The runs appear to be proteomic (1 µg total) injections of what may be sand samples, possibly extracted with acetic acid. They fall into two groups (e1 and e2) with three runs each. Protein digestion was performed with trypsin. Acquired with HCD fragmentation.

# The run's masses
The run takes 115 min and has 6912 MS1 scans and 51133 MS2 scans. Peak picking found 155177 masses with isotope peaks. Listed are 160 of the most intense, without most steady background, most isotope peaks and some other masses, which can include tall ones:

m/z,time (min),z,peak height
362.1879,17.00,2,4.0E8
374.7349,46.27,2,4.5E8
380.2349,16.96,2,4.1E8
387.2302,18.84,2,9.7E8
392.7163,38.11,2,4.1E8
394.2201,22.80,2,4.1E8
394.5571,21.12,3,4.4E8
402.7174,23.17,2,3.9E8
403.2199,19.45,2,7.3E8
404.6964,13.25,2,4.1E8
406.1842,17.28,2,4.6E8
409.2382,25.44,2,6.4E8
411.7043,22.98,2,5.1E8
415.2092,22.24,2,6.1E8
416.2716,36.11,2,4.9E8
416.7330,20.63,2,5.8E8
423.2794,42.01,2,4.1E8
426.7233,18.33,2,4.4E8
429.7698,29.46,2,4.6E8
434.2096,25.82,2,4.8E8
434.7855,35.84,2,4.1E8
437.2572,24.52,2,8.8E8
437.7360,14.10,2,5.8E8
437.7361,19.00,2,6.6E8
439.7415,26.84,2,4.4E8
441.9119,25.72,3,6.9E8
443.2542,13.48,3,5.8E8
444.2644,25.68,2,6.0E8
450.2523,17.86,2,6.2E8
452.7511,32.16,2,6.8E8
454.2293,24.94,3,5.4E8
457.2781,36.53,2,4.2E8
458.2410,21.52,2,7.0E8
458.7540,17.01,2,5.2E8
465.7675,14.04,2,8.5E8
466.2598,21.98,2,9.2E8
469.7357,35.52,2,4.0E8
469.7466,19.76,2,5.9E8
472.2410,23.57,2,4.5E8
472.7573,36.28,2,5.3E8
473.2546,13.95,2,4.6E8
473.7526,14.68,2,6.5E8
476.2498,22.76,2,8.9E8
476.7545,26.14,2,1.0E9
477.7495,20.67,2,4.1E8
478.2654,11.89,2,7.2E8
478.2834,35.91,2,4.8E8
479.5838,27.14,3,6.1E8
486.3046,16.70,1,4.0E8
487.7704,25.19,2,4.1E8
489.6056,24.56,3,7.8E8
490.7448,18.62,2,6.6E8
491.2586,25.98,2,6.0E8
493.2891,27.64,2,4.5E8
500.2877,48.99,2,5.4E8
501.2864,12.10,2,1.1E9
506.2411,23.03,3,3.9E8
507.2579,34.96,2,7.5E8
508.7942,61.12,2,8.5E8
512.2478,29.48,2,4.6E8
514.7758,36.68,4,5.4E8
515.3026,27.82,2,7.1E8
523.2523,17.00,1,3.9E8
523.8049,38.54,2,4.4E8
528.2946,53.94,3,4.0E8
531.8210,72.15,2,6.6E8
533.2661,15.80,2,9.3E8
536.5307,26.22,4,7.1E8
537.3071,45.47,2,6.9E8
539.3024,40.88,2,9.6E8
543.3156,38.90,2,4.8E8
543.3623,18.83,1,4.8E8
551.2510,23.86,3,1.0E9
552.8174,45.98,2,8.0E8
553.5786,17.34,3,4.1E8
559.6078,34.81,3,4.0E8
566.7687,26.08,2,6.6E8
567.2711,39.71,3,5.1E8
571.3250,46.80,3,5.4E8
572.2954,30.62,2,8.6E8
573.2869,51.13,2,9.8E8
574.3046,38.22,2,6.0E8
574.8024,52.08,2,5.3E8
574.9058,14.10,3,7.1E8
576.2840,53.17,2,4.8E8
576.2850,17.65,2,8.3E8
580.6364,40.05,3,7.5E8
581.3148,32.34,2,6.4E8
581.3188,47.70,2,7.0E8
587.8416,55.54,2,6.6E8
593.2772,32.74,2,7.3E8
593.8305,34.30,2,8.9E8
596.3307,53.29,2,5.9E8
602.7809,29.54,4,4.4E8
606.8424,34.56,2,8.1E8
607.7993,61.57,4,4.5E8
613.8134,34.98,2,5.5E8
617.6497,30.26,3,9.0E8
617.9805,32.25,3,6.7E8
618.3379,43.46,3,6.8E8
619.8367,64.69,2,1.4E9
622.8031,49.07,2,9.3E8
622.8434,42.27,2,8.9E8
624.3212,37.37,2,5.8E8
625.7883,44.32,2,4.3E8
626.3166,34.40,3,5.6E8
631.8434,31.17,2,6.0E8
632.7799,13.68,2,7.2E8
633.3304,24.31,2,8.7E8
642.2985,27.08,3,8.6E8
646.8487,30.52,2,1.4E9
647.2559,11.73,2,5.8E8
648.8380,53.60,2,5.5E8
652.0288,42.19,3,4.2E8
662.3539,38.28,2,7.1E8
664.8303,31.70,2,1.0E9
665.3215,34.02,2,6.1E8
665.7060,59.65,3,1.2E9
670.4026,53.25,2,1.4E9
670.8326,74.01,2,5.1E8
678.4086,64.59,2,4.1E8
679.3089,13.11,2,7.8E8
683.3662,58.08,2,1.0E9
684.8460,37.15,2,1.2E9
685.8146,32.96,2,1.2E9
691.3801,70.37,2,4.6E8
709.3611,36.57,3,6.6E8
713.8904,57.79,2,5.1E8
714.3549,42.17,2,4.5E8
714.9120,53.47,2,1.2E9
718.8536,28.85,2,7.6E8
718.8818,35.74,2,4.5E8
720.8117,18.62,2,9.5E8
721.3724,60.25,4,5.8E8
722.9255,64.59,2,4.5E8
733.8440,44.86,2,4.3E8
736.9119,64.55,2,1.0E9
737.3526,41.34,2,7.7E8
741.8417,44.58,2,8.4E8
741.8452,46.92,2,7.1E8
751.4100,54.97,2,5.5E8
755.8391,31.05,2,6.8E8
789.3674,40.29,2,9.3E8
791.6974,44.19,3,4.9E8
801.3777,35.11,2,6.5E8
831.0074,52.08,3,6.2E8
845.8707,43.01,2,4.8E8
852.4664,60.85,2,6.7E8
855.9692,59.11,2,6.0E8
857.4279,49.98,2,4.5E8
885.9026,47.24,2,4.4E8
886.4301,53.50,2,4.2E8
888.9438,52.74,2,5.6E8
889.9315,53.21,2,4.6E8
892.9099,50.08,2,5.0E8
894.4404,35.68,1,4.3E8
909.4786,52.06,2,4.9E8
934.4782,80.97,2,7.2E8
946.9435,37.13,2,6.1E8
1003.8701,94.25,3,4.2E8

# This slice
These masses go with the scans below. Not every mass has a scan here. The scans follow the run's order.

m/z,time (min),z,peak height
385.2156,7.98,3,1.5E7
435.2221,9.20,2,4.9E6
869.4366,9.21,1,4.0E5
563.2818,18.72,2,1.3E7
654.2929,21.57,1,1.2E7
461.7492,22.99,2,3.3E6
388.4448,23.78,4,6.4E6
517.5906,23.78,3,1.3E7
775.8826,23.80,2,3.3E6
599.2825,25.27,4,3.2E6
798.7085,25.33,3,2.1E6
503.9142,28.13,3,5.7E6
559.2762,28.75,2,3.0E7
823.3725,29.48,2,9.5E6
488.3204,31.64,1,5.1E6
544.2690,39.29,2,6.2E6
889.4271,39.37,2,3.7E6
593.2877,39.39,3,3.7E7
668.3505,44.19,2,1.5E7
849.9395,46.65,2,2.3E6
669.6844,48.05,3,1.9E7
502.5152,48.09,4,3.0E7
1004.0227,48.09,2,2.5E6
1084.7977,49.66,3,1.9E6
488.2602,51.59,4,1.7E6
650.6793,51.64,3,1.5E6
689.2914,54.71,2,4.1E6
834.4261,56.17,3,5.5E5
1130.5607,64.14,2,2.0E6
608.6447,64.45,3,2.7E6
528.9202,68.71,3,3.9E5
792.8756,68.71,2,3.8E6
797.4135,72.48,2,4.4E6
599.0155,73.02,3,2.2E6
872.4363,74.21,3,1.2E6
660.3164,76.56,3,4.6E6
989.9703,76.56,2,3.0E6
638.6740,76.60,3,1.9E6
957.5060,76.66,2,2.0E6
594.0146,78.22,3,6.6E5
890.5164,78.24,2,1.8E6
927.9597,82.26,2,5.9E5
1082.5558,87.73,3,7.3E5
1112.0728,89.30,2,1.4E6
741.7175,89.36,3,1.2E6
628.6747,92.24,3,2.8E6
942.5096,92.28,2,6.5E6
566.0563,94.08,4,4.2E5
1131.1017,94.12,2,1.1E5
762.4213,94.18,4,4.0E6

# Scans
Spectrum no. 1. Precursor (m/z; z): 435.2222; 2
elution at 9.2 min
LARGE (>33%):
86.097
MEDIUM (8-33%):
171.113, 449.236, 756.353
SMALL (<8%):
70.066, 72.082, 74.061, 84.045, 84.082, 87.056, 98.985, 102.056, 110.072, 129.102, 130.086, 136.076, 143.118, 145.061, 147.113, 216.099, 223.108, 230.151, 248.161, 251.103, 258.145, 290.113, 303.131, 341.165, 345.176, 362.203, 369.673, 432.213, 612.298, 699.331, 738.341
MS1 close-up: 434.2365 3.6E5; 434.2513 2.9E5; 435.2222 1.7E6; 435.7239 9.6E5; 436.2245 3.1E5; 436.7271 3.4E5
Fragment assignments: 147.11 y1 +K | 248.16 y2 +T | 362.20 y3 +N | 449.24 y4 +S | 612.30 y5 +Y | 699.33 y6 +S | 756.35 y7 +G | 171.11 b2 +LG | 258.15 b3 +S | 129.10 y1-H2O | 130.09 y1-NH3 | 345.18 y3-NH3 | 432.21 y4-NH3 | 341.17 y6-H2O^2+ | 738.34 y7-H2O | 369.67 y7-H2O^2+ | 143.12 a2 | 230.15 a3 | 145.06 internal GS | 216.10 internal NT | 223.11 internal SY-CO | 251.10 internal SY | 303.13 internal SNT | 74.06 imm T | 84.08 imm K-NH3 | 86.10 imm L/I | 87.06 imm N | 136.08 imm Y
Leading candidate: LGSYSNTK
Confidence: high

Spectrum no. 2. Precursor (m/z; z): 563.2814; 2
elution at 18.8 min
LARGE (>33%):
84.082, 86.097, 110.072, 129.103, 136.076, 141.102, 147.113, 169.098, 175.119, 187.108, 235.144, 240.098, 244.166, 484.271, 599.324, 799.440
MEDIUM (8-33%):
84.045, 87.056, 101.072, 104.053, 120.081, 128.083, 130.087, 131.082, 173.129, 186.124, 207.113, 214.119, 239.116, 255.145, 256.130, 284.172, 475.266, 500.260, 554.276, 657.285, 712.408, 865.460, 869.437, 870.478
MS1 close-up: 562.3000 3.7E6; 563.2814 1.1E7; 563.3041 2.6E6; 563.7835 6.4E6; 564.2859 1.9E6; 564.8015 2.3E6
Fragment assignments: no assignments
Leading candidate: no peptide assigned
Some peaks fit a peptide that may have been co-isolated: SAPASLVNNPR (2+, m/z 563.30): 175.12 y1 | 256.13 b3 | 500.26 y4 | 599.32 y5 | 712.41 y6 | 799.44 y7 | 870.48 y8

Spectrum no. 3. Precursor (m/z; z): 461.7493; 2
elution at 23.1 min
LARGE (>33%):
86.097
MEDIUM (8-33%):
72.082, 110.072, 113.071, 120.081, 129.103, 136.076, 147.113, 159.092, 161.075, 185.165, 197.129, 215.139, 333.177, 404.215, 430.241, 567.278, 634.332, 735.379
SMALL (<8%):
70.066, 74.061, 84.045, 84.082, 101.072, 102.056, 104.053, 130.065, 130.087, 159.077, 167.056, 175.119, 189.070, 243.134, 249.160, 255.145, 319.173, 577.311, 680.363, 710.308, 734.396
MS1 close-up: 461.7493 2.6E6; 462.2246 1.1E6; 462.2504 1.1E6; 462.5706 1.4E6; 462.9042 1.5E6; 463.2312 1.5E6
Fragment assignments: 147.11 y1 +K | 333.18 y3 +GE | 404.22 y4 +A | 567.28 y5 +Y | 680.36 y6 +I | 243.13 b2 +EL | 129.10 y1-H2O | 130.09 y1-NH3 | 102.06 a1 | 215.14 a2 | 84.05 imm E-H2O | 84.08 imm K-NH3 | 86.10 imm L/I | 136.08 imm Y
Leading candidate: ELIYAGEK
Confidence: high

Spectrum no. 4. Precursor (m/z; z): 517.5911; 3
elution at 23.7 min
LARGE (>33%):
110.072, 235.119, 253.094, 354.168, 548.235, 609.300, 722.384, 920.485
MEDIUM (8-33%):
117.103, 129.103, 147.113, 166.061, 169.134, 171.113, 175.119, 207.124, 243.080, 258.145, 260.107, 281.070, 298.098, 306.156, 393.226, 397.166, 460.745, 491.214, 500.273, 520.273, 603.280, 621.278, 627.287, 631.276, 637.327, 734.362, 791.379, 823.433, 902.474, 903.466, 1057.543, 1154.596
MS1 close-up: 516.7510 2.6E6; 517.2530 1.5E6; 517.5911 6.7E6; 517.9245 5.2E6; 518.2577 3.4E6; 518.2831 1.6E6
Fragment assignments: 175.12 y1 +R | 393.23 y3 +AF | 609.30 y5 +SE | 722.38 y6 +L | 823.43 y7 +T | 920.49 y8 +P | 460.75 y8^2+ | 1057.54 y9 +H | 1154.60 y10 +P | 260.11 b2 +VC[+57.0215] | 397.17 b3 +H | 631.28 b5 +PH | 902.47 y8-H2O | 903.47 y8-NH3 | 520.27 y9-H2O^2+ | 637.33 y11-H2O^2+ | 603.28 a5 | 207.12 internal HP-CO | 235.12 internal HP | 298.10 internal C[+57.0215]H | 110.07 imm H
Leading candidate: VC[+57.0215]HPHPTLSEAFR
Confidence: high

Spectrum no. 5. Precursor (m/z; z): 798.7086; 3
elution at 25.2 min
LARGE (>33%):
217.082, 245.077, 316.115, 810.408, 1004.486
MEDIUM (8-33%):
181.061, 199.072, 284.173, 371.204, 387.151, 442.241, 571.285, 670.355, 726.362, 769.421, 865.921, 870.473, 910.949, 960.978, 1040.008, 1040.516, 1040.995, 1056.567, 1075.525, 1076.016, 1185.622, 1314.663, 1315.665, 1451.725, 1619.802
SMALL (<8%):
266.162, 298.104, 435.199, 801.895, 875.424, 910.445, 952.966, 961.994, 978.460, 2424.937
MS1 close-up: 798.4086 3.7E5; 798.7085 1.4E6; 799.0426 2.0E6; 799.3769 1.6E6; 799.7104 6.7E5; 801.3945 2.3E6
Fragment assignments: 284.17 y2 +HK | 371.20 y3 +S | 442.24 y4 +A | 571.29 y5 +E | 670.36 y6 +V | 769.42 y7 +V | 870.47 y8 +T | 1056.57 y10 +SV | 1185.62 y11 +E | 1314.66 y12 +E | 1451.73 y13 +H | 726.36 y13^2+ | 1619.80 y15 +PA | 810.41 y15^2+ | 910.45 y17^2+ +AE | 960.98 y18^2+ +T | 1004.49 y19^2+ +S | 1040.01 y20^2+ +A | 1075.53 y21^2+ +A | 245.08 b2 +DE | 316.12 b3 +A | 387.15 b4 +A | 266.16 y2-H2O | 801.90 y15-NH3^2+ | 865.92 y16-H2O^2+ | 298.10 b3-H2O | 217.08 a2 | 435.20 internal EPAH | 910.95 y17^2+ iso1 | 1040.52 y20^2+ iso1 | 1315.67 y12 iso1
Leading candidate: DEAASTAEPAHEESVTVVEASHK
Confidence: high

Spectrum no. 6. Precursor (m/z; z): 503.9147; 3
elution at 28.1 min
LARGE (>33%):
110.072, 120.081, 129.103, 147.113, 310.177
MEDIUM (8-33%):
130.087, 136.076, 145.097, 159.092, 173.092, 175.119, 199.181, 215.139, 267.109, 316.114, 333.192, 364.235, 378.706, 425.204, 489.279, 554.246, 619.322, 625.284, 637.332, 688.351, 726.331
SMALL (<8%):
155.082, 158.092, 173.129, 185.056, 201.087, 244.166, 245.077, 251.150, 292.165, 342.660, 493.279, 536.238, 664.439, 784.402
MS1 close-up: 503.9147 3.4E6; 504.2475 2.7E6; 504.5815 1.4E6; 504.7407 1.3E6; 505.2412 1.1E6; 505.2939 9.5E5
Fragment assignments: 147.11 y1 +K | 310.18 y2 +Y | 425.20 y3 +D | 554.25 y4 +E | 625.28 y5 +A | 726.33 y6 +T | 364.24 b3 +IIH | 493.28 b4 +E | 637.33 b6 +SG | 784.40 b7 +F | 129.10 y1-H2O | 130.09 y1-NH3 | 292.17 y2-H2O | 536.24 y4-H2O | 619.32 b6-H2O | 199.18 a2 | 145.10 internal TA-CO | 155.08 internal TA-H2O | 173.09 internal TA | 201.09 internal AE | 245.08 internal ED | 251.15 internal IH | 267.11 internal HE | 316.11 internal AED | 110.07 imm H | 120.08 imm F | 136.08 imm Y
Leading candidate: IIHESGFTAEDYK
Confidence: high

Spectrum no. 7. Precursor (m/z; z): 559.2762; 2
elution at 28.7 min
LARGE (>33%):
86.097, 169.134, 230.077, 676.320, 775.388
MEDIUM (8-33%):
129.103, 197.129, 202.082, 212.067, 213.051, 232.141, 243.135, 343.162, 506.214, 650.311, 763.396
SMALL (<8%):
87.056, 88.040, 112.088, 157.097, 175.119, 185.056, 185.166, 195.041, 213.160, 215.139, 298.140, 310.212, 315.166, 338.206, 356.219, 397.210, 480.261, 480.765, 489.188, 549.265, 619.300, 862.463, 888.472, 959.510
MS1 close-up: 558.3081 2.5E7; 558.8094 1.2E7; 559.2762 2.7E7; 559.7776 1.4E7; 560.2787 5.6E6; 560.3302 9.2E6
Fragment assignments: 175.12 y1 +R | 232.14 y2 +G | 506.21 y4 +NC[+57.0215] | 619.30 y5 +L | 676.32 y6 +G | 775.39 y7 +V | 888.47 y8 +I | 230.08 b2 +DN | 343.16 b3 +I | 489.19 y4-NH3 | 212.07 b2-H2O | 213.05 b2-NH3 | 88.04 a1 | 202.08 a2 | 315.17 a3 | 185.17 internal IV-CO | 213.16 internal IV | 86.10 imm L/I | 87.06 imm N | 112.09 imm R-NH3
Leading candidate: DNIVGLNC[+57.0215]GR
Confidence: high
Probably co-isolated: GVPVLTTTDGR (2+, m/z 558.31): 157.10 b2 | 549.27 y5 | 650.31 y6 | 763.40 y7 | 862.46 y8 | 959.51 y9

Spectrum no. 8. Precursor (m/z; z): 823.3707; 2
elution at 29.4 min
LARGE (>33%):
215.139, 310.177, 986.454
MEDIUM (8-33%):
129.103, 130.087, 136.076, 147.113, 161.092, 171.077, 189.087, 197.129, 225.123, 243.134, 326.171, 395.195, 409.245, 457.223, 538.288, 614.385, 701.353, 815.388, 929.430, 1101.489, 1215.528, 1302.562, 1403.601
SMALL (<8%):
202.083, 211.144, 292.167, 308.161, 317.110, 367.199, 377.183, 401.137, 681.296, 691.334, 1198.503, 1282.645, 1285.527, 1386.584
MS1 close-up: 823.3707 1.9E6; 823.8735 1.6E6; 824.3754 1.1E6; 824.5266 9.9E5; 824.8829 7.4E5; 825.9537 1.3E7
Fragment assignments: 147.11 y1 +K | 310.18 y2 +Y | 409.25 y3 +V | 538.29 y4 +E | 701.35 y5 +Y | 815.39 y6 +N | 929.43 y7 +N | 986.45 y8 +G | 1101.49 y9 +D | 1215.53 y10 +N | 1302.56 y11 +S | 1403.60 y12 +T | 243.13 b2 +EL | 129.10 y1-H2O | 130.09 y1-NH3 | 292.17 y2-H2O | 1198.50 y10-NH3 | 1285.53 y11-NH3 | 1386.58 y12-NH3 | 225.12 b2-H2O | 326.17 b3-H2O | 215.14 a2 | 161.09 internal TS-CO | 171.08 internal TS-H2O | 189.09 internal TS | 202.08 internal SN | 317.11 internal SND | 136.08 imm Y
Leading candidate: ELTSNDGNNYEVYK
Confidence: high

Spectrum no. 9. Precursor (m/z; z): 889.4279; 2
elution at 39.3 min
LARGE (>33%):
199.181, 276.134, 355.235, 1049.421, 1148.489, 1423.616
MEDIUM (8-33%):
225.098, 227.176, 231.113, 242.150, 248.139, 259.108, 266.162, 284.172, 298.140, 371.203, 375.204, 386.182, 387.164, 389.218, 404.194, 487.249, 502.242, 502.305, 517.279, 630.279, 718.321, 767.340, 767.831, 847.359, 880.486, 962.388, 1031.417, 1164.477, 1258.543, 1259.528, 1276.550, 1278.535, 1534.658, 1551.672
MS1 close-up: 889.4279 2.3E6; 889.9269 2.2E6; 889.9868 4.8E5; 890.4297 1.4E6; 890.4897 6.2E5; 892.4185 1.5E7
Fragment assignments: 284.17 y2 +HK | 371.20 y3 +S | 502.24 y4 +M | 718.32 y6 +SE | 847.36 y7 +E | 962.39 y8 +D | 1049.42 y9 +S | 1148.49 y10 +V | 1276.55 y11 +Q | 1423.62 y12 +F | 1551.67 y13 +Q | 227.18 b2 +IL | 355.24 b3 +Q | 502.31 b4 +F | 266.16 y2-H2O | 1031.42 y9-H2O | 1258.54 y11-H2O | 1259.53 y11-NH3 | 1534.66 y13-NH3 | 767.34 y13-H2O^2+ | 767.83 y13-NH3^2+ | 199.18 a2 | 225.10 internal SH | 242.15 internal LQ | 248.14 internal QF-CO | 276.13 internal QF | 375.20 internal FQV | 389.22 internal LQF | 404.19 internal QFQ | 517.28 internal LQFQ
Leading candidate: ILQFQVSDESEMSHK
Confidence: high

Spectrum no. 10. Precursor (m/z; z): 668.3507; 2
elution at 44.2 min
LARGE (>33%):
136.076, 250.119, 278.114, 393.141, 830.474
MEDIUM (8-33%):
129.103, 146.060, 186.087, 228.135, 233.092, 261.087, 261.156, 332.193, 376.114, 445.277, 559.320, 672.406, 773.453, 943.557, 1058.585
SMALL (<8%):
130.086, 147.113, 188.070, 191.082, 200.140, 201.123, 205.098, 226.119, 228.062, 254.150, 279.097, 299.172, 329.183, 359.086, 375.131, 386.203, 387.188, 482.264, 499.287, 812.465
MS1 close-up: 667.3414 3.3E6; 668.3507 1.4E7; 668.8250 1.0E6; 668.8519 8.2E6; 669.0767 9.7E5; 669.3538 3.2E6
Fragment assignments: 147.11 y1 +K | 261.16 y2 +N | 332.19 y3 +A | 445.28 y4 +L | 559.32 y5 +N | 672.41 y6 +I | 773.45 y7 +T | 830.47 y8 +G | 943.56 y9 +I | 1058.59 y10 +D | 278.11 b2 +NY | 393.14 b3 +D | 129.10 y1-H2O | 130.09 y1-NH3 | 812.47 y8-H2O | 261.09 b2-NH3 | 375.13 b3-H2O | 376.11 b3-NH3 | 250.12 a2 | 186.09 internal AN | 200.14 internal IN-CO | 228.14 internal IN | 279.10 internal YD | 299.17 internal NLA | 329.18 internal TIN | 386.20 internal GTIN | 387.19 internal DIGT | 136.08 imm Y
Leading candidate: NYDIGTINLANK
Confidence: fairly high
Lower-ranked matches: NYDIGTLNLANK, very low
Leucine and isoleucine cannot be told apart here.

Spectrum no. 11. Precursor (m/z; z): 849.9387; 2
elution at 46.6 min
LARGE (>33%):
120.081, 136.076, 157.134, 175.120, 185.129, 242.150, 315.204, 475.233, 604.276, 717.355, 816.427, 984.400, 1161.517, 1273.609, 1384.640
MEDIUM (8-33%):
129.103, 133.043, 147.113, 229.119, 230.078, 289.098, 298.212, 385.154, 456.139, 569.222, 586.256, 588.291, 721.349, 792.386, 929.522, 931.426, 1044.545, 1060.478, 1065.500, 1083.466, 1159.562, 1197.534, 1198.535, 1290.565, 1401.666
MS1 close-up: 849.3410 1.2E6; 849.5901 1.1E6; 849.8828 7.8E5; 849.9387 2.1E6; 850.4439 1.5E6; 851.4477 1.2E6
Fragment assignments: 147.11 y1 +K | 315.20 y3 +PA | 475.23 y4 +C[+57.0215] | 604.28 y5 +E | 717.36 y6 +L | 816.43 y7 +V | 929.52 y8 +I | 1044.55 y9 +D | 1159.56 y10 +D | 1273.61 y11 +N | 1401.67 y12 +Q | 185.13 b2 +IA | 298.21 b3 +L | 129.10 y1-H2O | 1384.64 y12-NH3 | 157.13 a2 | 229.12 internal DI | 230.08 internal ND | 242.15 internal LQ | 133.04 imm C(cam)
Leading candidate: IALQNDDIVLEC[+57.0215]PAK
Confidence: high

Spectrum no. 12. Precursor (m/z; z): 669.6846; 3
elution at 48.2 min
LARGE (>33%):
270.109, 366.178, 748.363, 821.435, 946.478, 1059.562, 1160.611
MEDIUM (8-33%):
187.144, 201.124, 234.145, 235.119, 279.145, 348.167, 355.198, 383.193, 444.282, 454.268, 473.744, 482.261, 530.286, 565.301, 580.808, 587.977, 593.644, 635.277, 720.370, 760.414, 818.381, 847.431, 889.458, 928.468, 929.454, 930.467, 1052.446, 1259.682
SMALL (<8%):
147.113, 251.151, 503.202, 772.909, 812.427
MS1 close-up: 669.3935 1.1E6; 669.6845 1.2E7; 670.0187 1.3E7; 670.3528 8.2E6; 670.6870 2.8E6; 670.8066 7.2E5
Fragment assignments: 147.11 y1 +K | 234.15 y2 +S | 444.28 y4 +PL | 760.41 y6 +C[+57.0215]R | 889.46 y7 +E | 946.48 y8 +G | 473.74 y8^2+ | 1059.56 y9 +I | 530.29 y9^2+ | 1160.61 y10 +T | 580.81 y10^2+ | 1259.68 y11 +V | 772.91 y14^2+ +GDL | 821.44 y15^2+ +P | 593.64 y16^3+ +H | 366.18 b3 +DIH | 635.28 b6 +PGD | 748.36 b7 +L | 847.43 b8 +V | 928.47 y8-H2O | 929.45 y8-NH3 | 812.43 y15-H2O^2+ | 348.17 b3-H2O | 930.47 b9-H2O | 201.12 a2 | 720.37 a7 | 235.12 internal HP | 251.15 internal IH | 270.11 internal PGD | 383.19 internal PGDL | 482.26 internal PGDLV | 503.20 internal GEC[+57.0215]R
Leading candidate: DIHPGDLVTIGEC[+57.0215]RPLSK
Confidence: high

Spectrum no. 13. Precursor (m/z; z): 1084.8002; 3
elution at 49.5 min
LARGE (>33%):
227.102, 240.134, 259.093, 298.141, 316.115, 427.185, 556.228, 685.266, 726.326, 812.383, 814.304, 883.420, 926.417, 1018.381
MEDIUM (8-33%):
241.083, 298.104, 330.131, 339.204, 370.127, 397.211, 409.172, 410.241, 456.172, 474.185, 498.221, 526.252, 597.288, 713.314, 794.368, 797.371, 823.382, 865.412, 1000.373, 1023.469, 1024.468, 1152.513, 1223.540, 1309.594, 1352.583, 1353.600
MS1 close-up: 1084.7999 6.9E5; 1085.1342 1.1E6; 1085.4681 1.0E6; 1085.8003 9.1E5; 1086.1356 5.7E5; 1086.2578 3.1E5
Fragment assignments: 1018.38 y9 | 316.12 b3 +AED | 474.19 b5 +SA | 713.31 b8 +PAA | 812.38 b9 +V | 883.42 b10 +A | 1309.59 b14 | 1000.37 y9-H2O | 298.10 b3-H2O | 456.17 b5-H2O | 794.37 b9-H2O | 865.41 b10-H2O | 240.13 internal APA | 298.14 internal APE | 330.13 internal EAE | 339.20 internal PAAV | 397.21 internal VAPE | 410.24 internal PAAVA | 427.19 internal PEAE | 526.25 internal PVAEE | 556.23 internal PEAEE | 597.29 internal PVAEEA | 685.27 internal PEAEEE
Leading candidate: AEDSAPAAVAPEAEPVAEEAEAEPEAEEEEGE
Confidence: low

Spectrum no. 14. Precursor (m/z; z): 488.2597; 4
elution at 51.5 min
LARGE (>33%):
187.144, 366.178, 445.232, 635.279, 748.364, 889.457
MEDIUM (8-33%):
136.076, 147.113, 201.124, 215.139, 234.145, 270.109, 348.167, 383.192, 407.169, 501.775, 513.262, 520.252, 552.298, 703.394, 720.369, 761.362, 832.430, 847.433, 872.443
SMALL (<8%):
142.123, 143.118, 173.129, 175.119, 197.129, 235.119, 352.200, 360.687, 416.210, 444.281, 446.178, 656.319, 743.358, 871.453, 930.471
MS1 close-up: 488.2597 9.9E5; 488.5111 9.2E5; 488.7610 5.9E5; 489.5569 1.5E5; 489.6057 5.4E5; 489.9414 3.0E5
Compared with scan 12, the neutral mass is about 57.02 Da lighter. Recurring here: that scan's b3, b6, b7, b8, y1, y2 and y4. Moved by the same mass, divided by the ion's charge: that scan's y6 to 703.39, y7 to 832.43, y8 to 889.46, y8^2+ to 445.23, y9^2+ to 501.78.
Fragment assignments: 147.11 y1 +K | 234.15 y2 +S | 444.28 y4 +PL | 703.39 y6 +CR | 352.20 y6^2+ | 832.43 y7 +E | 889.46 y8 +G | 445.23 y8^2+ | 501.78 y9^2+ +I | 552.30 y10^2+ +T | 366.18 b3 +DIH | 520.25 b5 +PG | 635.28 b6 +D | 748.36 b7 +L | 847.43 b8 +V | 871.45 y8-H2O | 348.17 b3-H2O | 930.47 b9-H2O | 201.12 a2 | 720.37 a7 | 187.14 internal TI-CO | 197.13 internal TI-H2O | 215.14 internal TI | 235.12 internal HP | 270.11 internal PGD | 383.19 internal PGDL | 407.17 internal HPGD
Leading candidate: DIHPGDLVTIGECRPLSK
Confidence: high

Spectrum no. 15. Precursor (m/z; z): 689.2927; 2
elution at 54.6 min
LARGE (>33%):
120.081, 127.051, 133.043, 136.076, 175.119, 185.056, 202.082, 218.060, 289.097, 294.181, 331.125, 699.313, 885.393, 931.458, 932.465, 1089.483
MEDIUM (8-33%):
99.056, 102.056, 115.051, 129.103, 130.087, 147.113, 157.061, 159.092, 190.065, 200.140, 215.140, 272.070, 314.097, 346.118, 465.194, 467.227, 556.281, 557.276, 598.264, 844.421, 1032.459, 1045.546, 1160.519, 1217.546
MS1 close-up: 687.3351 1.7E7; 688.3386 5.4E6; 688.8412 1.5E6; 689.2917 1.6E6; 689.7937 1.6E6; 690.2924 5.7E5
Fragment assignments: 175.12 y1 +R | 467.23 y3 +YE | 598.26 y4 +M | 699.31 y5 +T | 885.39 y6 +W | 1032.46 y7 +F | 1089.48 y8 +G | 1160.52 y9 +A | 1217.55 y10 +G | 218.06 b2 +C[+57.0215]G | 289.10 b3 +A | 346.12 b4 +G | 133.04 a1 | 190.07 a2 | 102.06 imm E | 120.08 imm F | 136.08 imm Y | 159.09 imm W
Leading candidate: C[+57.0215]GAGFWTMYER
Confidence: high

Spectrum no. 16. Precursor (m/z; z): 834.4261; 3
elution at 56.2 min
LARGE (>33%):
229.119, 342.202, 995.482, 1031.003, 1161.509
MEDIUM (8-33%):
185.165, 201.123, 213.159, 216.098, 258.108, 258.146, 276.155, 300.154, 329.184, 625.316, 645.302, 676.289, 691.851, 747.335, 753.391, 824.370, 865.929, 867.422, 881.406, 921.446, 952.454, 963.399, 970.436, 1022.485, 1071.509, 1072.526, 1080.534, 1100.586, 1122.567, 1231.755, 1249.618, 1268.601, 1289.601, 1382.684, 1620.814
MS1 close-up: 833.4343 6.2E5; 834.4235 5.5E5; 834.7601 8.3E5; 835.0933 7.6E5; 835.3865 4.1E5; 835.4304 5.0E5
Fragment assignments: 276.16 y2 +EK | 676.29 y6 | 747.34 y7 +A | 963.40 y9 +SE | 1161.51 y11 +PT | 1289.60 y12 +K | 645.30 y12^2+ | 865.93 y16^2+ | 995.48 y18^2+ +MQ | 1031.00 y19^2+ +A | 1080.53 y20^2+ +V | 229.12 b2 +LD | 342.20 b3 +L | 258.15 y2-H2O | 921.45 y17-NH3^2+ | 1022.49 y19-NH3^2+ | 753.39 b7-H2O | 201.12 a2 | 185.17 internal LV-CO | 213.16 internal LV | 216.10 internal NT | 258.11 internal EAG | 329.18 internal LNT
Leading candidate: LDLVAMQLNTLKPTSEAGNNDEK
Confidence: high

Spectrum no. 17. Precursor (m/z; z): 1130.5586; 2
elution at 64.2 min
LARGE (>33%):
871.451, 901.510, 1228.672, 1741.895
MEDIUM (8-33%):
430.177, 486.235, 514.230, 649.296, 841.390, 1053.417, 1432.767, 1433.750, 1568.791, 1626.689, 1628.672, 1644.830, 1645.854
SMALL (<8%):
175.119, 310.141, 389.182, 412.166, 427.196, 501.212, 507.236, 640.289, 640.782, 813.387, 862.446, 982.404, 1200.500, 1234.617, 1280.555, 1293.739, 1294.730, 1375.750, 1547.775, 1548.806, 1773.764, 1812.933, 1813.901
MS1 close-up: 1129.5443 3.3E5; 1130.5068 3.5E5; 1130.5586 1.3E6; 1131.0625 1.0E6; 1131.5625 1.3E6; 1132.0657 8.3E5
Fragment assignments: 175.12 y1 +R | 901.51 y9 | 1228.67 y12 +PMV | 1375.75 y13 +F | 1432.77 y14 +G | 1644.83 y16 +PD | 1741.90 y17 +P | 871.45 y17^2+ | 1812.93 y18 +A | 862.45 y17-H2O^2+ | 430.18 b5-H2O | 501.21 b6-H2O | 310.14 internal PPD | 514.23 internal PPDGF
Leading candidate: ASASMAPPDGFPMVPSASSALIR
Confidence: fairly high

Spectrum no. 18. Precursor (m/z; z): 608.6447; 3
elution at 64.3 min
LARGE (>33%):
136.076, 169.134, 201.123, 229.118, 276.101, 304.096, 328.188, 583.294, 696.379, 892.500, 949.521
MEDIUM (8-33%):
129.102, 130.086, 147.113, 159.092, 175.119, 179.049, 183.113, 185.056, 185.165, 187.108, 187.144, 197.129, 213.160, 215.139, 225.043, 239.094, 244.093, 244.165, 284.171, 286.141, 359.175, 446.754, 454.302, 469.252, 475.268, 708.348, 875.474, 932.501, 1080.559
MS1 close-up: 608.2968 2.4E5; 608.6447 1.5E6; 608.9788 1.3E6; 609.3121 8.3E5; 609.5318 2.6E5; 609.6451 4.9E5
Fragment assignments: 147.11 y1 +K | 284.17 y2 +H | 469.25 y4 +NA | 583.29 y5 +N | 696.38 y6 +L | 892.50 y8 +PV | 446.75 y8^2+ | 949.52 y9 +G | 475.27 y9^2+ | 1080.56 y10 +M | 229.12 b2 +LD | 328.19 b3 +V | 129.10 y1-H2O | 130.09 y1-NH3 | 875.47 y8-NH3 | 932.50 y9-NH3 | 201.12 a2 | 169.13 internal PV-CO | 185.17 internal VI-CO | 197.13 internal PV | 213.16 internal VI | 286.14 internal IGD | 304.10 internal GDM
Leading candidate: LDVIGDMMGPVLNNAHK
Confidence: high

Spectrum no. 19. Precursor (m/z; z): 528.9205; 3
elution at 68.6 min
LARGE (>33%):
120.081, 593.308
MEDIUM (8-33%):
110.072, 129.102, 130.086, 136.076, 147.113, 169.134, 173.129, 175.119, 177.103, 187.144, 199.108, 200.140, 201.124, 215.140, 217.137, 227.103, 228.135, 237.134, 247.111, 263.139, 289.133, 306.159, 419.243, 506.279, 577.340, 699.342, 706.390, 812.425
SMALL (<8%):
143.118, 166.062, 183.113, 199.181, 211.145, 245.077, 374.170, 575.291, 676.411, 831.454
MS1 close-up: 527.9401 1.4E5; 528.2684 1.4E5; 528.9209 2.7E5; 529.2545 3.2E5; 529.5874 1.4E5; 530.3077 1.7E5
Fragment assignments: 175.12 y1 +R | 306.16 y2 +M | 419.24 y3 +I | 506.28 y4 +S | 593.31 y5 +S | 706.39 y6 +I | 289.13 y2-NH3 | 575.29 y5-H2O | 217.14 a2 | 173.13 internal IS-CO | 183.11 internal IS-H2O | 201.12 internal IS | 245.08 internal DE | 120.08 imm F
Leading candidate: IMGFADDEISSIMR
Confidence: fairly high

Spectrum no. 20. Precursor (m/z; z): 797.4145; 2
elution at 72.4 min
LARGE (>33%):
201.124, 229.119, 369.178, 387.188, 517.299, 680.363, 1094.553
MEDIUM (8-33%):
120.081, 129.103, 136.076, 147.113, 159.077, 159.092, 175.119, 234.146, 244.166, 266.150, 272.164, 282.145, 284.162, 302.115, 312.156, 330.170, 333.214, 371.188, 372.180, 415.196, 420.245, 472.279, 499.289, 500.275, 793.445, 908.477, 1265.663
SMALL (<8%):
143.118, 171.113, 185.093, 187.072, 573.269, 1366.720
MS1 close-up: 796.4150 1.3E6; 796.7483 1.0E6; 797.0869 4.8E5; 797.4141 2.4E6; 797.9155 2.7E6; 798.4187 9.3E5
Fragment assignments: 147.11 y1 +K | 234.15 y2 +S | 333.21 y3 +V | 420.25 y4 +S | 517.30 y5 +P | 680.36 y6 +Y | 793.45 y7 +I | 908.48 y8 +D | 1094.55 y9 +W | 229.12 b2 +DI | 330.17 b3 +T | 387.19 b4 +G | 500.28 b5 +I | 129.10 y1-H2O | 499.29 y5-H2O | 312.16 b3-H2O | 369.18 b4-H2O | 201.12 a2 | 472.28 a5 | 143.12 internal GI-CO | 159.08 internal TG | 171.11 internal GI | 185.09 internal PS | 266.15 internal PSV-H2O | 284.16 internal PSV | 302.12 internal WD | 415.20 internal IWD | 136.08 imm Y | 159.09 imm W
Leading candidate: DITGIWDIYPSVSK
Confidence: high

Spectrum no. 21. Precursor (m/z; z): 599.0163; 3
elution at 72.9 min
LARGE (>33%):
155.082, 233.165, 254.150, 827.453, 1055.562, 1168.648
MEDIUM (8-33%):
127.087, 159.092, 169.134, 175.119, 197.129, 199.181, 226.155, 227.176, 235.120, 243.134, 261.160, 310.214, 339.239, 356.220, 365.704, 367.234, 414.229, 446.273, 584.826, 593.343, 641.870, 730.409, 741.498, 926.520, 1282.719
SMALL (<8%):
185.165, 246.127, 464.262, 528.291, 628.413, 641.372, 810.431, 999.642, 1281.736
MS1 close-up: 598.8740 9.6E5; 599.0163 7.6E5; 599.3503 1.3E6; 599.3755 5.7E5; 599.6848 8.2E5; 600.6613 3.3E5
Fragment assignments: 175.12 y1 +R | 446.27 y4 +ASL | 593.34 y5 +F | 730.41 y6 +H | 365.70 y6^2+ | 827.45 y7 +P | 414.23 y7^2+ | 926.52 y8 +V | 1055.56 y9 +E | 528.29 y9^2+ | 1168.65 y10 +L | 584.83 y10^2+ | 1281.74 y11 +I | 641.37 y11^2+ | 261.16 b2 +FL | 810.43 y7-NH3 | 233.17 a2 | 127.09 internal GP-CO | 155.08 internal GP | 169.13 internal PV-CO | 197.13 internal PV | 199.18 internal IL-CO | 227.18 internal IL | 235.12 internal PH | 243.13 internal LE | 254.15 internal GPV | 310.21 internal PVI | 356.22 internal ILE | 367.23 internal LGPV | 641.87 y11^2+ iso1
Leading candidate: FLGPVILEVPHFASLR
Confidence: high

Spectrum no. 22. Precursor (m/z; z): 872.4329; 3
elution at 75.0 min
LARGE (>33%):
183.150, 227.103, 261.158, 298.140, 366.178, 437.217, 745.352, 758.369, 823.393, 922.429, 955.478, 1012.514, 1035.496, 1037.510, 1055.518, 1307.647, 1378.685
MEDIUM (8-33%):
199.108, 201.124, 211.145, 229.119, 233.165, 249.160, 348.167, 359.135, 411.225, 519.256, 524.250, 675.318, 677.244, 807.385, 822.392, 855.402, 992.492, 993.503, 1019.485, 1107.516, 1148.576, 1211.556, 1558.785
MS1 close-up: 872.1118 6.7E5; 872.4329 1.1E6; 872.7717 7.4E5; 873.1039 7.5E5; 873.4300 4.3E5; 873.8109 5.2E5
Fragment assignments: 519.26 y4 | 745.35 y6 +PE | 955.48 y8 +PL | 1012.51 y9 +G | 261.16 b2 +FL | 233.17 a2
Leading candidate: FLLQQNNFSADDPLGPLPEGWEK
Confidence: low
Probably co-isolated: DLHASLDAVFGGNWNK (2+, m/z 872.43): 229.12 b2 | 366.18 b3 | 437.22 b4 | 524.25 b5 | 675.32 y6 | 822.39 y7 | 823.39 b8 | 992.49 y9 | 1107.52 y10 | 1307.65 y12

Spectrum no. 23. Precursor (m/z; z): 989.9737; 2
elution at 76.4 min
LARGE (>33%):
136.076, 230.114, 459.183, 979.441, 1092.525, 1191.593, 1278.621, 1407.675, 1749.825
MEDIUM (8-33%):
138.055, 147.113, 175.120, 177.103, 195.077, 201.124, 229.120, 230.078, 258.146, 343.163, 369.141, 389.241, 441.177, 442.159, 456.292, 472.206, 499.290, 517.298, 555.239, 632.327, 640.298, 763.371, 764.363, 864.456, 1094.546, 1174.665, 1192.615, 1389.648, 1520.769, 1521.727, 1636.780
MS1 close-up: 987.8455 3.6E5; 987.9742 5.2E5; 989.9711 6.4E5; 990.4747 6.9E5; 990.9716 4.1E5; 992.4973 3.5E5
Fragment assignments: 147.11 y1 +K | 389.24 y3 +LE | 517.30 y4 +Q | 632.33 y5 +D | 763.37 y6 +M | 979.44 y8 +SE | 1092.53 y9 +I | 1191.59 y10 +V | 1278.62 y11 +S | 1407.68 y12 +E | 1749.83 y15 +NDL | 230.11 b2 +TQ | 459.18 b4 +ND | 258.15 y2-H2O | 499.29 y4-H2O | 1389.65 y12-H2O | 441.18 b4-H2O | 442.16 b4-NH3 | 555.24 b5-NH3 | 201.12 internal IS | 229.12 internal DL | 230.08 internal ND | 343.16 internal NDL | 472.21 internal NDLE
Leading candidate: TQNDLESVISEMDQLEK
Confidence: high

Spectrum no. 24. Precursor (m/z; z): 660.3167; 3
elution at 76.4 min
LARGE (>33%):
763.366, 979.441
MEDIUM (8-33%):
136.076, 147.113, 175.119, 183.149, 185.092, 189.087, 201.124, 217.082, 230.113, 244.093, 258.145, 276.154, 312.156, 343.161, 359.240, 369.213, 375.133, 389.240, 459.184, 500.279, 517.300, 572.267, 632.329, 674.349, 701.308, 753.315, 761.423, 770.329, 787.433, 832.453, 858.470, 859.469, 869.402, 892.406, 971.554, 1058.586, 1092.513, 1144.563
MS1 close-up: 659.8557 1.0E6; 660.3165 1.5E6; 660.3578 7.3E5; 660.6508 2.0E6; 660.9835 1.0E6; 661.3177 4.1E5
The same neutral mass as scan 23, at another charge and at about the same time. Recurring here: that scan's b4, y1, y3, y4, y5, y6, y8 and y9.
Fragment assignments: 147.11 y1 +K | 276.15 y2 +E | 389.24 y3 +L | 517.30 y4 +Q | 632.33 y5 +D | 763.37 y6 +M | 892.41 y7 +E | 979.44 y8 +S | 1092.51 y9 +I | 230.11 b2 +TQ | 459.18 b4 +ND | 572.27 b5 +L | 701.31 b6 +E | 258.15 y2-H2O | 500.28 y4-NH3 | 770.33 b7-H2O | 869.40 b8-H2O | 189.09 internal ES-CO | 201.12 internal IS | 217.08 internal ES | 244.09 internal DQ | 343.16 internal NDL | 375.13 internal MDQ
Leading candidate: TQNDLESVISEMDQLEK
Confidence: high
Probably co-isolated: YPSLAIAEDIAR (2+, m/z 659.86): 175.12 y1 | 359.24 y3 | 674.35 y6 | 787.43 y7 | 858.47 y8 | 971.55 y9 | 1058.59 y10

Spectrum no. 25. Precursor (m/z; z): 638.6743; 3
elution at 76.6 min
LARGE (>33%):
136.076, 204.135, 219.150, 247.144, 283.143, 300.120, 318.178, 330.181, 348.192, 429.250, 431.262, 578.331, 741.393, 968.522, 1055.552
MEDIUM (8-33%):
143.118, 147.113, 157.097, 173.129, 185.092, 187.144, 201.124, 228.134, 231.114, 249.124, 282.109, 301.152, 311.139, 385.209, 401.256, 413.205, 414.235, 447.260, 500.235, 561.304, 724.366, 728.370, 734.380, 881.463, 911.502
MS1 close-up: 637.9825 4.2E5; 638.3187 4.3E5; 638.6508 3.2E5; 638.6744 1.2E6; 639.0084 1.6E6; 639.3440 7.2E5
Fragment assignments: 147.11 y1 +K | 204.14 y2 +G | 318.18 y3 +N | 431.26 y4 +L | 578.33 y5 +F | 741.39 y6 +Y | 911.50 y8 +GL | 968.52 y9 +G | 1055.55 y10 +S | 734.38 y14^2+ | 247.14 b2 +VF | 348.19 b3 +T | 447.26 b4 +V | 301.15 y3-NH3 | 414.24 y4-NH3 | 561.30 y5-NH3 | 724.37 y6-NH3 | 330.18 b3-H2O | 429.25 b4-H2O | 728.37 b7-H2O | 219.15 a2 | 157.10 internal PS-CO | 173.13 internal TV-CO | 185.09 internal PS | 201.12 internal TV | 228.13 internal LN | 231.11 internal FT-H2O | 249.12 internal FT | 282.11 internal PSD-H2O | 283.14 internal YF-CO | 300.12 internal PSD | 311.14 internal YF | 385.21 internal TVPS | 413.21 internal PSDL | 500.24 internal PSDLS | 136.08 imm Y
Leading candidate: VFTVPSDLSGGLYFLNGK
Confidence: high

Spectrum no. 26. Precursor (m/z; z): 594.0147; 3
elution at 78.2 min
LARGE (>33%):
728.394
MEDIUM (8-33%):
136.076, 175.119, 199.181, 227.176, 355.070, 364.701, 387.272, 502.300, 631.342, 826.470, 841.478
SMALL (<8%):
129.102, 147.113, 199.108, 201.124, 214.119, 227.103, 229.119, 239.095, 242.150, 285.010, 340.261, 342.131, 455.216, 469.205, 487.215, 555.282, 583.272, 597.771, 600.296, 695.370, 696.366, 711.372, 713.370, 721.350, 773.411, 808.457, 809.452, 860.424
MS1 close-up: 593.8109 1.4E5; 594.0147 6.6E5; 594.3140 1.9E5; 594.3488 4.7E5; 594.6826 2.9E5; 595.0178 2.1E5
Fragment assignments: 175.12 y1 +R | 387.27 y3 +LV | 502.30 y4 +D | 631.34 y5 +E | 728.39 y6 +P | 364.70 y6^2+ | 841.48 y7 +L | 227.18 b2 +LL | 340.26 b3 +I | 826.47 b8 | 711.37 y6-NH3 | 808.46 b8-H2O | 199.18 a2 | 199.11 internal PE-CO | 201.12 internal SL | 227.10 internal PE | 229.12 internal LD | 342.13 internal PED | 455.22 internal LPED
Leading candidate: LLILDGNSLLPEDLVR
Confidence: high

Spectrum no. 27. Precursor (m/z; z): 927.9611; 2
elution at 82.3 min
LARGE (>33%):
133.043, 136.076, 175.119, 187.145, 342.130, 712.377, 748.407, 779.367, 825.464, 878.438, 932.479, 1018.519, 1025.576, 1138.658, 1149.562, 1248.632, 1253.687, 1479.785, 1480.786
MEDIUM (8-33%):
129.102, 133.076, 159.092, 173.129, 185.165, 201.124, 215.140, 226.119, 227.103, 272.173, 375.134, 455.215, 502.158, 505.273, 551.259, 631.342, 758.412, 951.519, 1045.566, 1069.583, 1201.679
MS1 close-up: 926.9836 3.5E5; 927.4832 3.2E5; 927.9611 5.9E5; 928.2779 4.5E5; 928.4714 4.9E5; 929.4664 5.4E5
Fragment assignments: 175.12 y1 +R | 712.38 y5 | 825.46 y6 +I | 1025.58 y8 +VT | 1138.66 y9 +L | 1253.69 y10 +D | 1479.79 y12 +PE | 375.13 b3 +VDC[+57.0215] | 342.13 internal PED | 455.22 internal PEDL | 502.16 internal DC[+57.0215]PE | 133.04 imm C(cam) | 136.08 imm Y | 1480.79 y12 iso1
Leading candidate: VDC[+57.0215]PEDLVTIYNIFR isolated at M+1
Confidence: high

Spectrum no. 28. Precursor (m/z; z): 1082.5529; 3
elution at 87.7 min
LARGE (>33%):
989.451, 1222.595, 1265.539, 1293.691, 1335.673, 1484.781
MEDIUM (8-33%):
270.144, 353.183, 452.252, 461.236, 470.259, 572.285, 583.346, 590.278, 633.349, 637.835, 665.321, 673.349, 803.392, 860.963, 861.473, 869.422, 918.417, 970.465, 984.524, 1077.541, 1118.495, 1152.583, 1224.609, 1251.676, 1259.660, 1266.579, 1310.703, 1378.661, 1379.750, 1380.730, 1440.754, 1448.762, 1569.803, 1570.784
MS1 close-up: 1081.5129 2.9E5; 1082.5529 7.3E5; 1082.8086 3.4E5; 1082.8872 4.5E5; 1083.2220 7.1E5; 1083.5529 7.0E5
Fragment assignments: 461.24 y4 | 590.28 y5 +E | 803.39 y7 +NV | 918.42 y8 +D | 989.45 y9 +A | 1118.50 y10 +E | 1378.66 y12 +LF | 270.14 b3 +PAT | 470.26 b5 +TV | 583.35 b6 +L | 984.52 b9 +YTH | 633.35 b12^2+ +PAI | 860.96 b16^2+ | 353.18 b4-H2O | 452.25 b5-H2O
Leading candidate: PATTVLYTHPAILINDFLFEADNVEDAQK
Confidence: high

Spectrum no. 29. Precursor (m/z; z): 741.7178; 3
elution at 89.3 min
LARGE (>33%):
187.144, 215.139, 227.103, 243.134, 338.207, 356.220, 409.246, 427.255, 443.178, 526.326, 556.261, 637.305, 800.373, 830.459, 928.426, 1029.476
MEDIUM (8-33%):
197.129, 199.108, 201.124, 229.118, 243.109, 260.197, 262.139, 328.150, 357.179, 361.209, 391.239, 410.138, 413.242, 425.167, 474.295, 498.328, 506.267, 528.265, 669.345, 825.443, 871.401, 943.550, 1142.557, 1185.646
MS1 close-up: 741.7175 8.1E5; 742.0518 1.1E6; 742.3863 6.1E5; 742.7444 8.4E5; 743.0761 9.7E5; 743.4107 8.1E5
Fragment assignments: 260.20 y2 +LK | 391.24 y3 +M | 506.27 y4 +D | 637.31 y5 +M | 800.37 y6 +Y | 871.40 y7 +A | 928.43 y8 +G | 1029.48 y9 +T | 1142.56 y10 +L | 243.13 b2 +EL | 356.22 b3 +L | 427.26 b4 +A | 526.33 b5 +V | 338.21 b3-H2O | 409.25 b4-H2O | 215.14 a2 | 498.33 a5 | 197.13 internal VP | 199.11 internal PE-CO | 201.12 internal DL-CO | 227.10 internal PE | 229.12 internal DL | 328.15 internal PET | 410.14 internal YMD | 443.18 internal PETD | 556.26 internal PETDL | 669.35 internal PETDLL
Leading candidate: ELLAVPETDLLTGAYMDMLK
Confidence: high

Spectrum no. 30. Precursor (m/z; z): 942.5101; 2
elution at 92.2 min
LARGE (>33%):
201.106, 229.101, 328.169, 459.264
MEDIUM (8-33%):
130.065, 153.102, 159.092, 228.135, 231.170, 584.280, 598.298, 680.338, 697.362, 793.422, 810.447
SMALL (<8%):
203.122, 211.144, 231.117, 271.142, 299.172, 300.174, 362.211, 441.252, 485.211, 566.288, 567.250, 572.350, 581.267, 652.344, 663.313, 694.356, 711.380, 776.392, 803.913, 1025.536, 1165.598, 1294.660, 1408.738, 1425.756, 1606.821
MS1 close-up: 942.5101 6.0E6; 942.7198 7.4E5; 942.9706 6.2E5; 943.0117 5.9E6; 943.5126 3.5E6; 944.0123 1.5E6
Fragment assignments: 231.17 y2 +VL | 362.21 y3 +M | 459.26 y4 +P | 572.35 y5 +L | 228.14 b2 +IN | 299.17 b3 +A | 598.30 b6 +QGN | 697.36 b7 +V | 810.45 b8 +L | 1025.54 b10 +SQ | 1425.76 b13 +WTL | 441.25 y4-H2O | 581.27 b6-NH3 | 680.34 b7-NH3 | 793.42 b8-NH3 | 1294.66 b12-H2O | 271.14 internal GNV | 328.17 internal PMV | 159.09 imm W
Leading candidate: INAQGNVLSQWTLPMVL
Confidence: high

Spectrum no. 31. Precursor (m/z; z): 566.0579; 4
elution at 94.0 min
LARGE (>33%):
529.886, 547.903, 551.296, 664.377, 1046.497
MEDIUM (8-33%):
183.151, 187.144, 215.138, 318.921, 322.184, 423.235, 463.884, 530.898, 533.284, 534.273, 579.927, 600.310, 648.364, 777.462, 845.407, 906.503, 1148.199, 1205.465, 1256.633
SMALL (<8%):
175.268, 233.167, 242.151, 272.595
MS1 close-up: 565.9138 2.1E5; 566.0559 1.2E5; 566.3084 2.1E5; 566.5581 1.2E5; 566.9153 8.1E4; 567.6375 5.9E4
Fragment assignments: 322.18 y2 +FR | 423.24 y3 +T | 551.30 y4 +Q | 664.38 y5 +L | 777.46 y6 +L | 906.50 y7 +E | 600.31 b5 | 1046.50 b9 | 1256.63 b11 +PL | 533.28 y4-H2O | 534.27 y4-NH3 | 187.14 internal TL-CO | 215.14 internal TL | 242.15 internal LQ
Leading candidate: TTLFHPDYAPLVELLQTFR
Confidence: high

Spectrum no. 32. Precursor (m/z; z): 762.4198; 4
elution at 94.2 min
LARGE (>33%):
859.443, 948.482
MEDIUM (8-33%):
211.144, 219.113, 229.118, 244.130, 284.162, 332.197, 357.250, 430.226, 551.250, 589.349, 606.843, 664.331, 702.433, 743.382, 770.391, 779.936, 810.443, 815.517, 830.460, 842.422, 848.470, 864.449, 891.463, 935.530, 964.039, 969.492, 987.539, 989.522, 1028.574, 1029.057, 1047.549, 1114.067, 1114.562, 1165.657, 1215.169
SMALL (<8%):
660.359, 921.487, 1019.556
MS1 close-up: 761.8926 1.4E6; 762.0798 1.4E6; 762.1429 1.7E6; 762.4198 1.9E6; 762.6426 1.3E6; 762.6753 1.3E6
Fragment assignments: 859.44 y8 | 430.23 y8^2+ | 987.54 y9 +K | 864.45 y17^2+ | 989.52 y19^2+ +HI | 1215.17 y23^2+ | 810.44 y23^3+ | 244.13 b3 +TAA | 842.42 y8-NH3 | 332.20 internal AFL | 589.35 internal PIIQH | 702.43 internal PIIQHI
Leading candidate: TAAFLLPIIQHILAGGPDMVKPPAFTNGR isolated at M+1
Confidence: very low
Lower-ranked matches: TAAFLLPIIQ[+0.9840]HILAGGPDMVKPPAFTNGR, very low
The extra dalton could be deamidation or an isotope peak.

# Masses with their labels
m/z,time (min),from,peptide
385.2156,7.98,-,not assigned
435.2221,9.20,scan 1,LGSYSNTK
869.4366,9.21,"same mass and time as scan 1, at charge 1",LGSYSNTK
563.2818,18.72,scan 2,not assigned
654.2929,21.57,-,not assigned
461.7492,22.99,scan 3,ELIYAGEK
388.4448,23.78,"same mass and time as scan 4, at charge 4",VC[+57.0215]HPHPTLSEAFR
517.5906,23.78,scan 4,VC[+57.0215]HPHPTLSEAFR
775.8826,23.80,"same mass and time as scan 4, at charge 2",VC[+57.0215]HPHPTLSEAFR
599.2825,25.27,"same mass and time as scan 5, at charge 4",DEAASTAEPAHEESVTVVEASHK
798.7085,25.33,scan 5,DEAASTAEPAHEESVTVVEASHK
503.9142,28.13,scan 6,IIHESGFTAEDYK
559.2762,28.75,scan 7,DNIVGLNC[+57.0215]GR
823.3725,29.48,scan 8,ELTSNDGNNYEVYK
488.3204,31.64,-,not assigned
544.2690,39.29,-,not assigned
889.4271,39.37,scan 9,ILQFQVSDESEMSHK
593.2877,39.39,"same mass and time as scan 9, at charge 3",ILQFQVSDESEMSHK
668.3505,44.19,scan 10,NYDIGTINLANK
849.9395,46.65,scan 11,IALQNDDIVLEC[+57.0215]PAK
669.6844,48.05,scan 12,DIHPGDLVTIGEC[+57.0215]RPLSK
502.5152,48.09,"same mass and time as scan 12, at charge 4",DIHPGDLVTIGEC[+57.0215]RPLSK
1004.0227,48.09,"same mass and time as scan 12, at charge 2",DIHPGDLVTIGEC[+57.0215]RPLSK
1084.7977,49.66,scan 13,AEDSAPAAVAPEAEPVAEEAEAEPEAEEEEGE (uncertain)
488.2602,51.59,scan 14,DIHPGDLVTIGECRPLSK
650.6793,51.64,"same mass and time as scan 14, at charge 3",DIHPGDLVTIGECRPLSK
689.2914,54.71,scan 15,C[+57.0215]GAGFWTMYER
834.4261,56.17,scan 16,LDLVAMQLNTLKPTSEAGNNDEK
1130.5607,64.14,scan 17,ASASMAPPDGFPMVPSASSALIR
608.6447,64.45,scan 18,LDVIGDMMGPVLNNAHK
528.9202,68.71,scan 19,IMGFADDEISSIMR
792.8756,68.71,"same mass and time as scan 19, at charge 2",IMGFADDEISSIMR
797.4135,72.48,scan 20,DITGIWDIYPSVSK
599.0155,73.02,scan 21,FLGPVILEVPHFASLR
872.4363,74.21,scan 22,FLLQQNNFSADDPLGPLPEGWEK (uncertain)
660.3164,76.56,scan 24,TQNDLESVISEMDQLEK
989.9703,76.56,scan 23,TQNDLESVISEMDQLEK
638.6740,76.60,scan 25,VFTVPSDLSGGLYFLNGK
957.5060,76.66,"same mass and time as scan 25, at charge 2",VFTVPSDLSGGLYFLNGK
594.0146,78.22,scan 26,LLILDGNSLLPEDLVR
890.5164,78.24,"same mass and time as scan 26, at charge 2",LLILDGNSLLPEDLVR
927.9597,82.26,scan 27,VDC[+57.0215]PEDLVTIYNIFR isolated at M+1
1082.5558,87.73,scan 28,PATTVLYTHPAILINDFLFEADNVEDAQK
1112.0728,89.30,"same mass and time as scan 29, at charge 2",ELLAVPETDLLTGAYMDMLK
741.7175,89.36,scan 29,ELLAVPETDLLTGAYMDMLK
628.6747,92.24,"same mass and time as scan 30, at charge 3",INAQGNVLSQWTLPMVL
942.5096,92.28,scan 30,INAQGNVLSQWTLPMVL
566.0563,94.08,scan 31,TTLFHPDYAPLVELLQTFR
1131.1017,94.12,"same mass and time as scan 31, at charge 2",TTLFHPDYAPLVELLQTFR
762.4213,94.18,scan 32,TAAFLLPIIQHILAGGPDMVKPPAFTNGR isolated at M+1 (only a guess)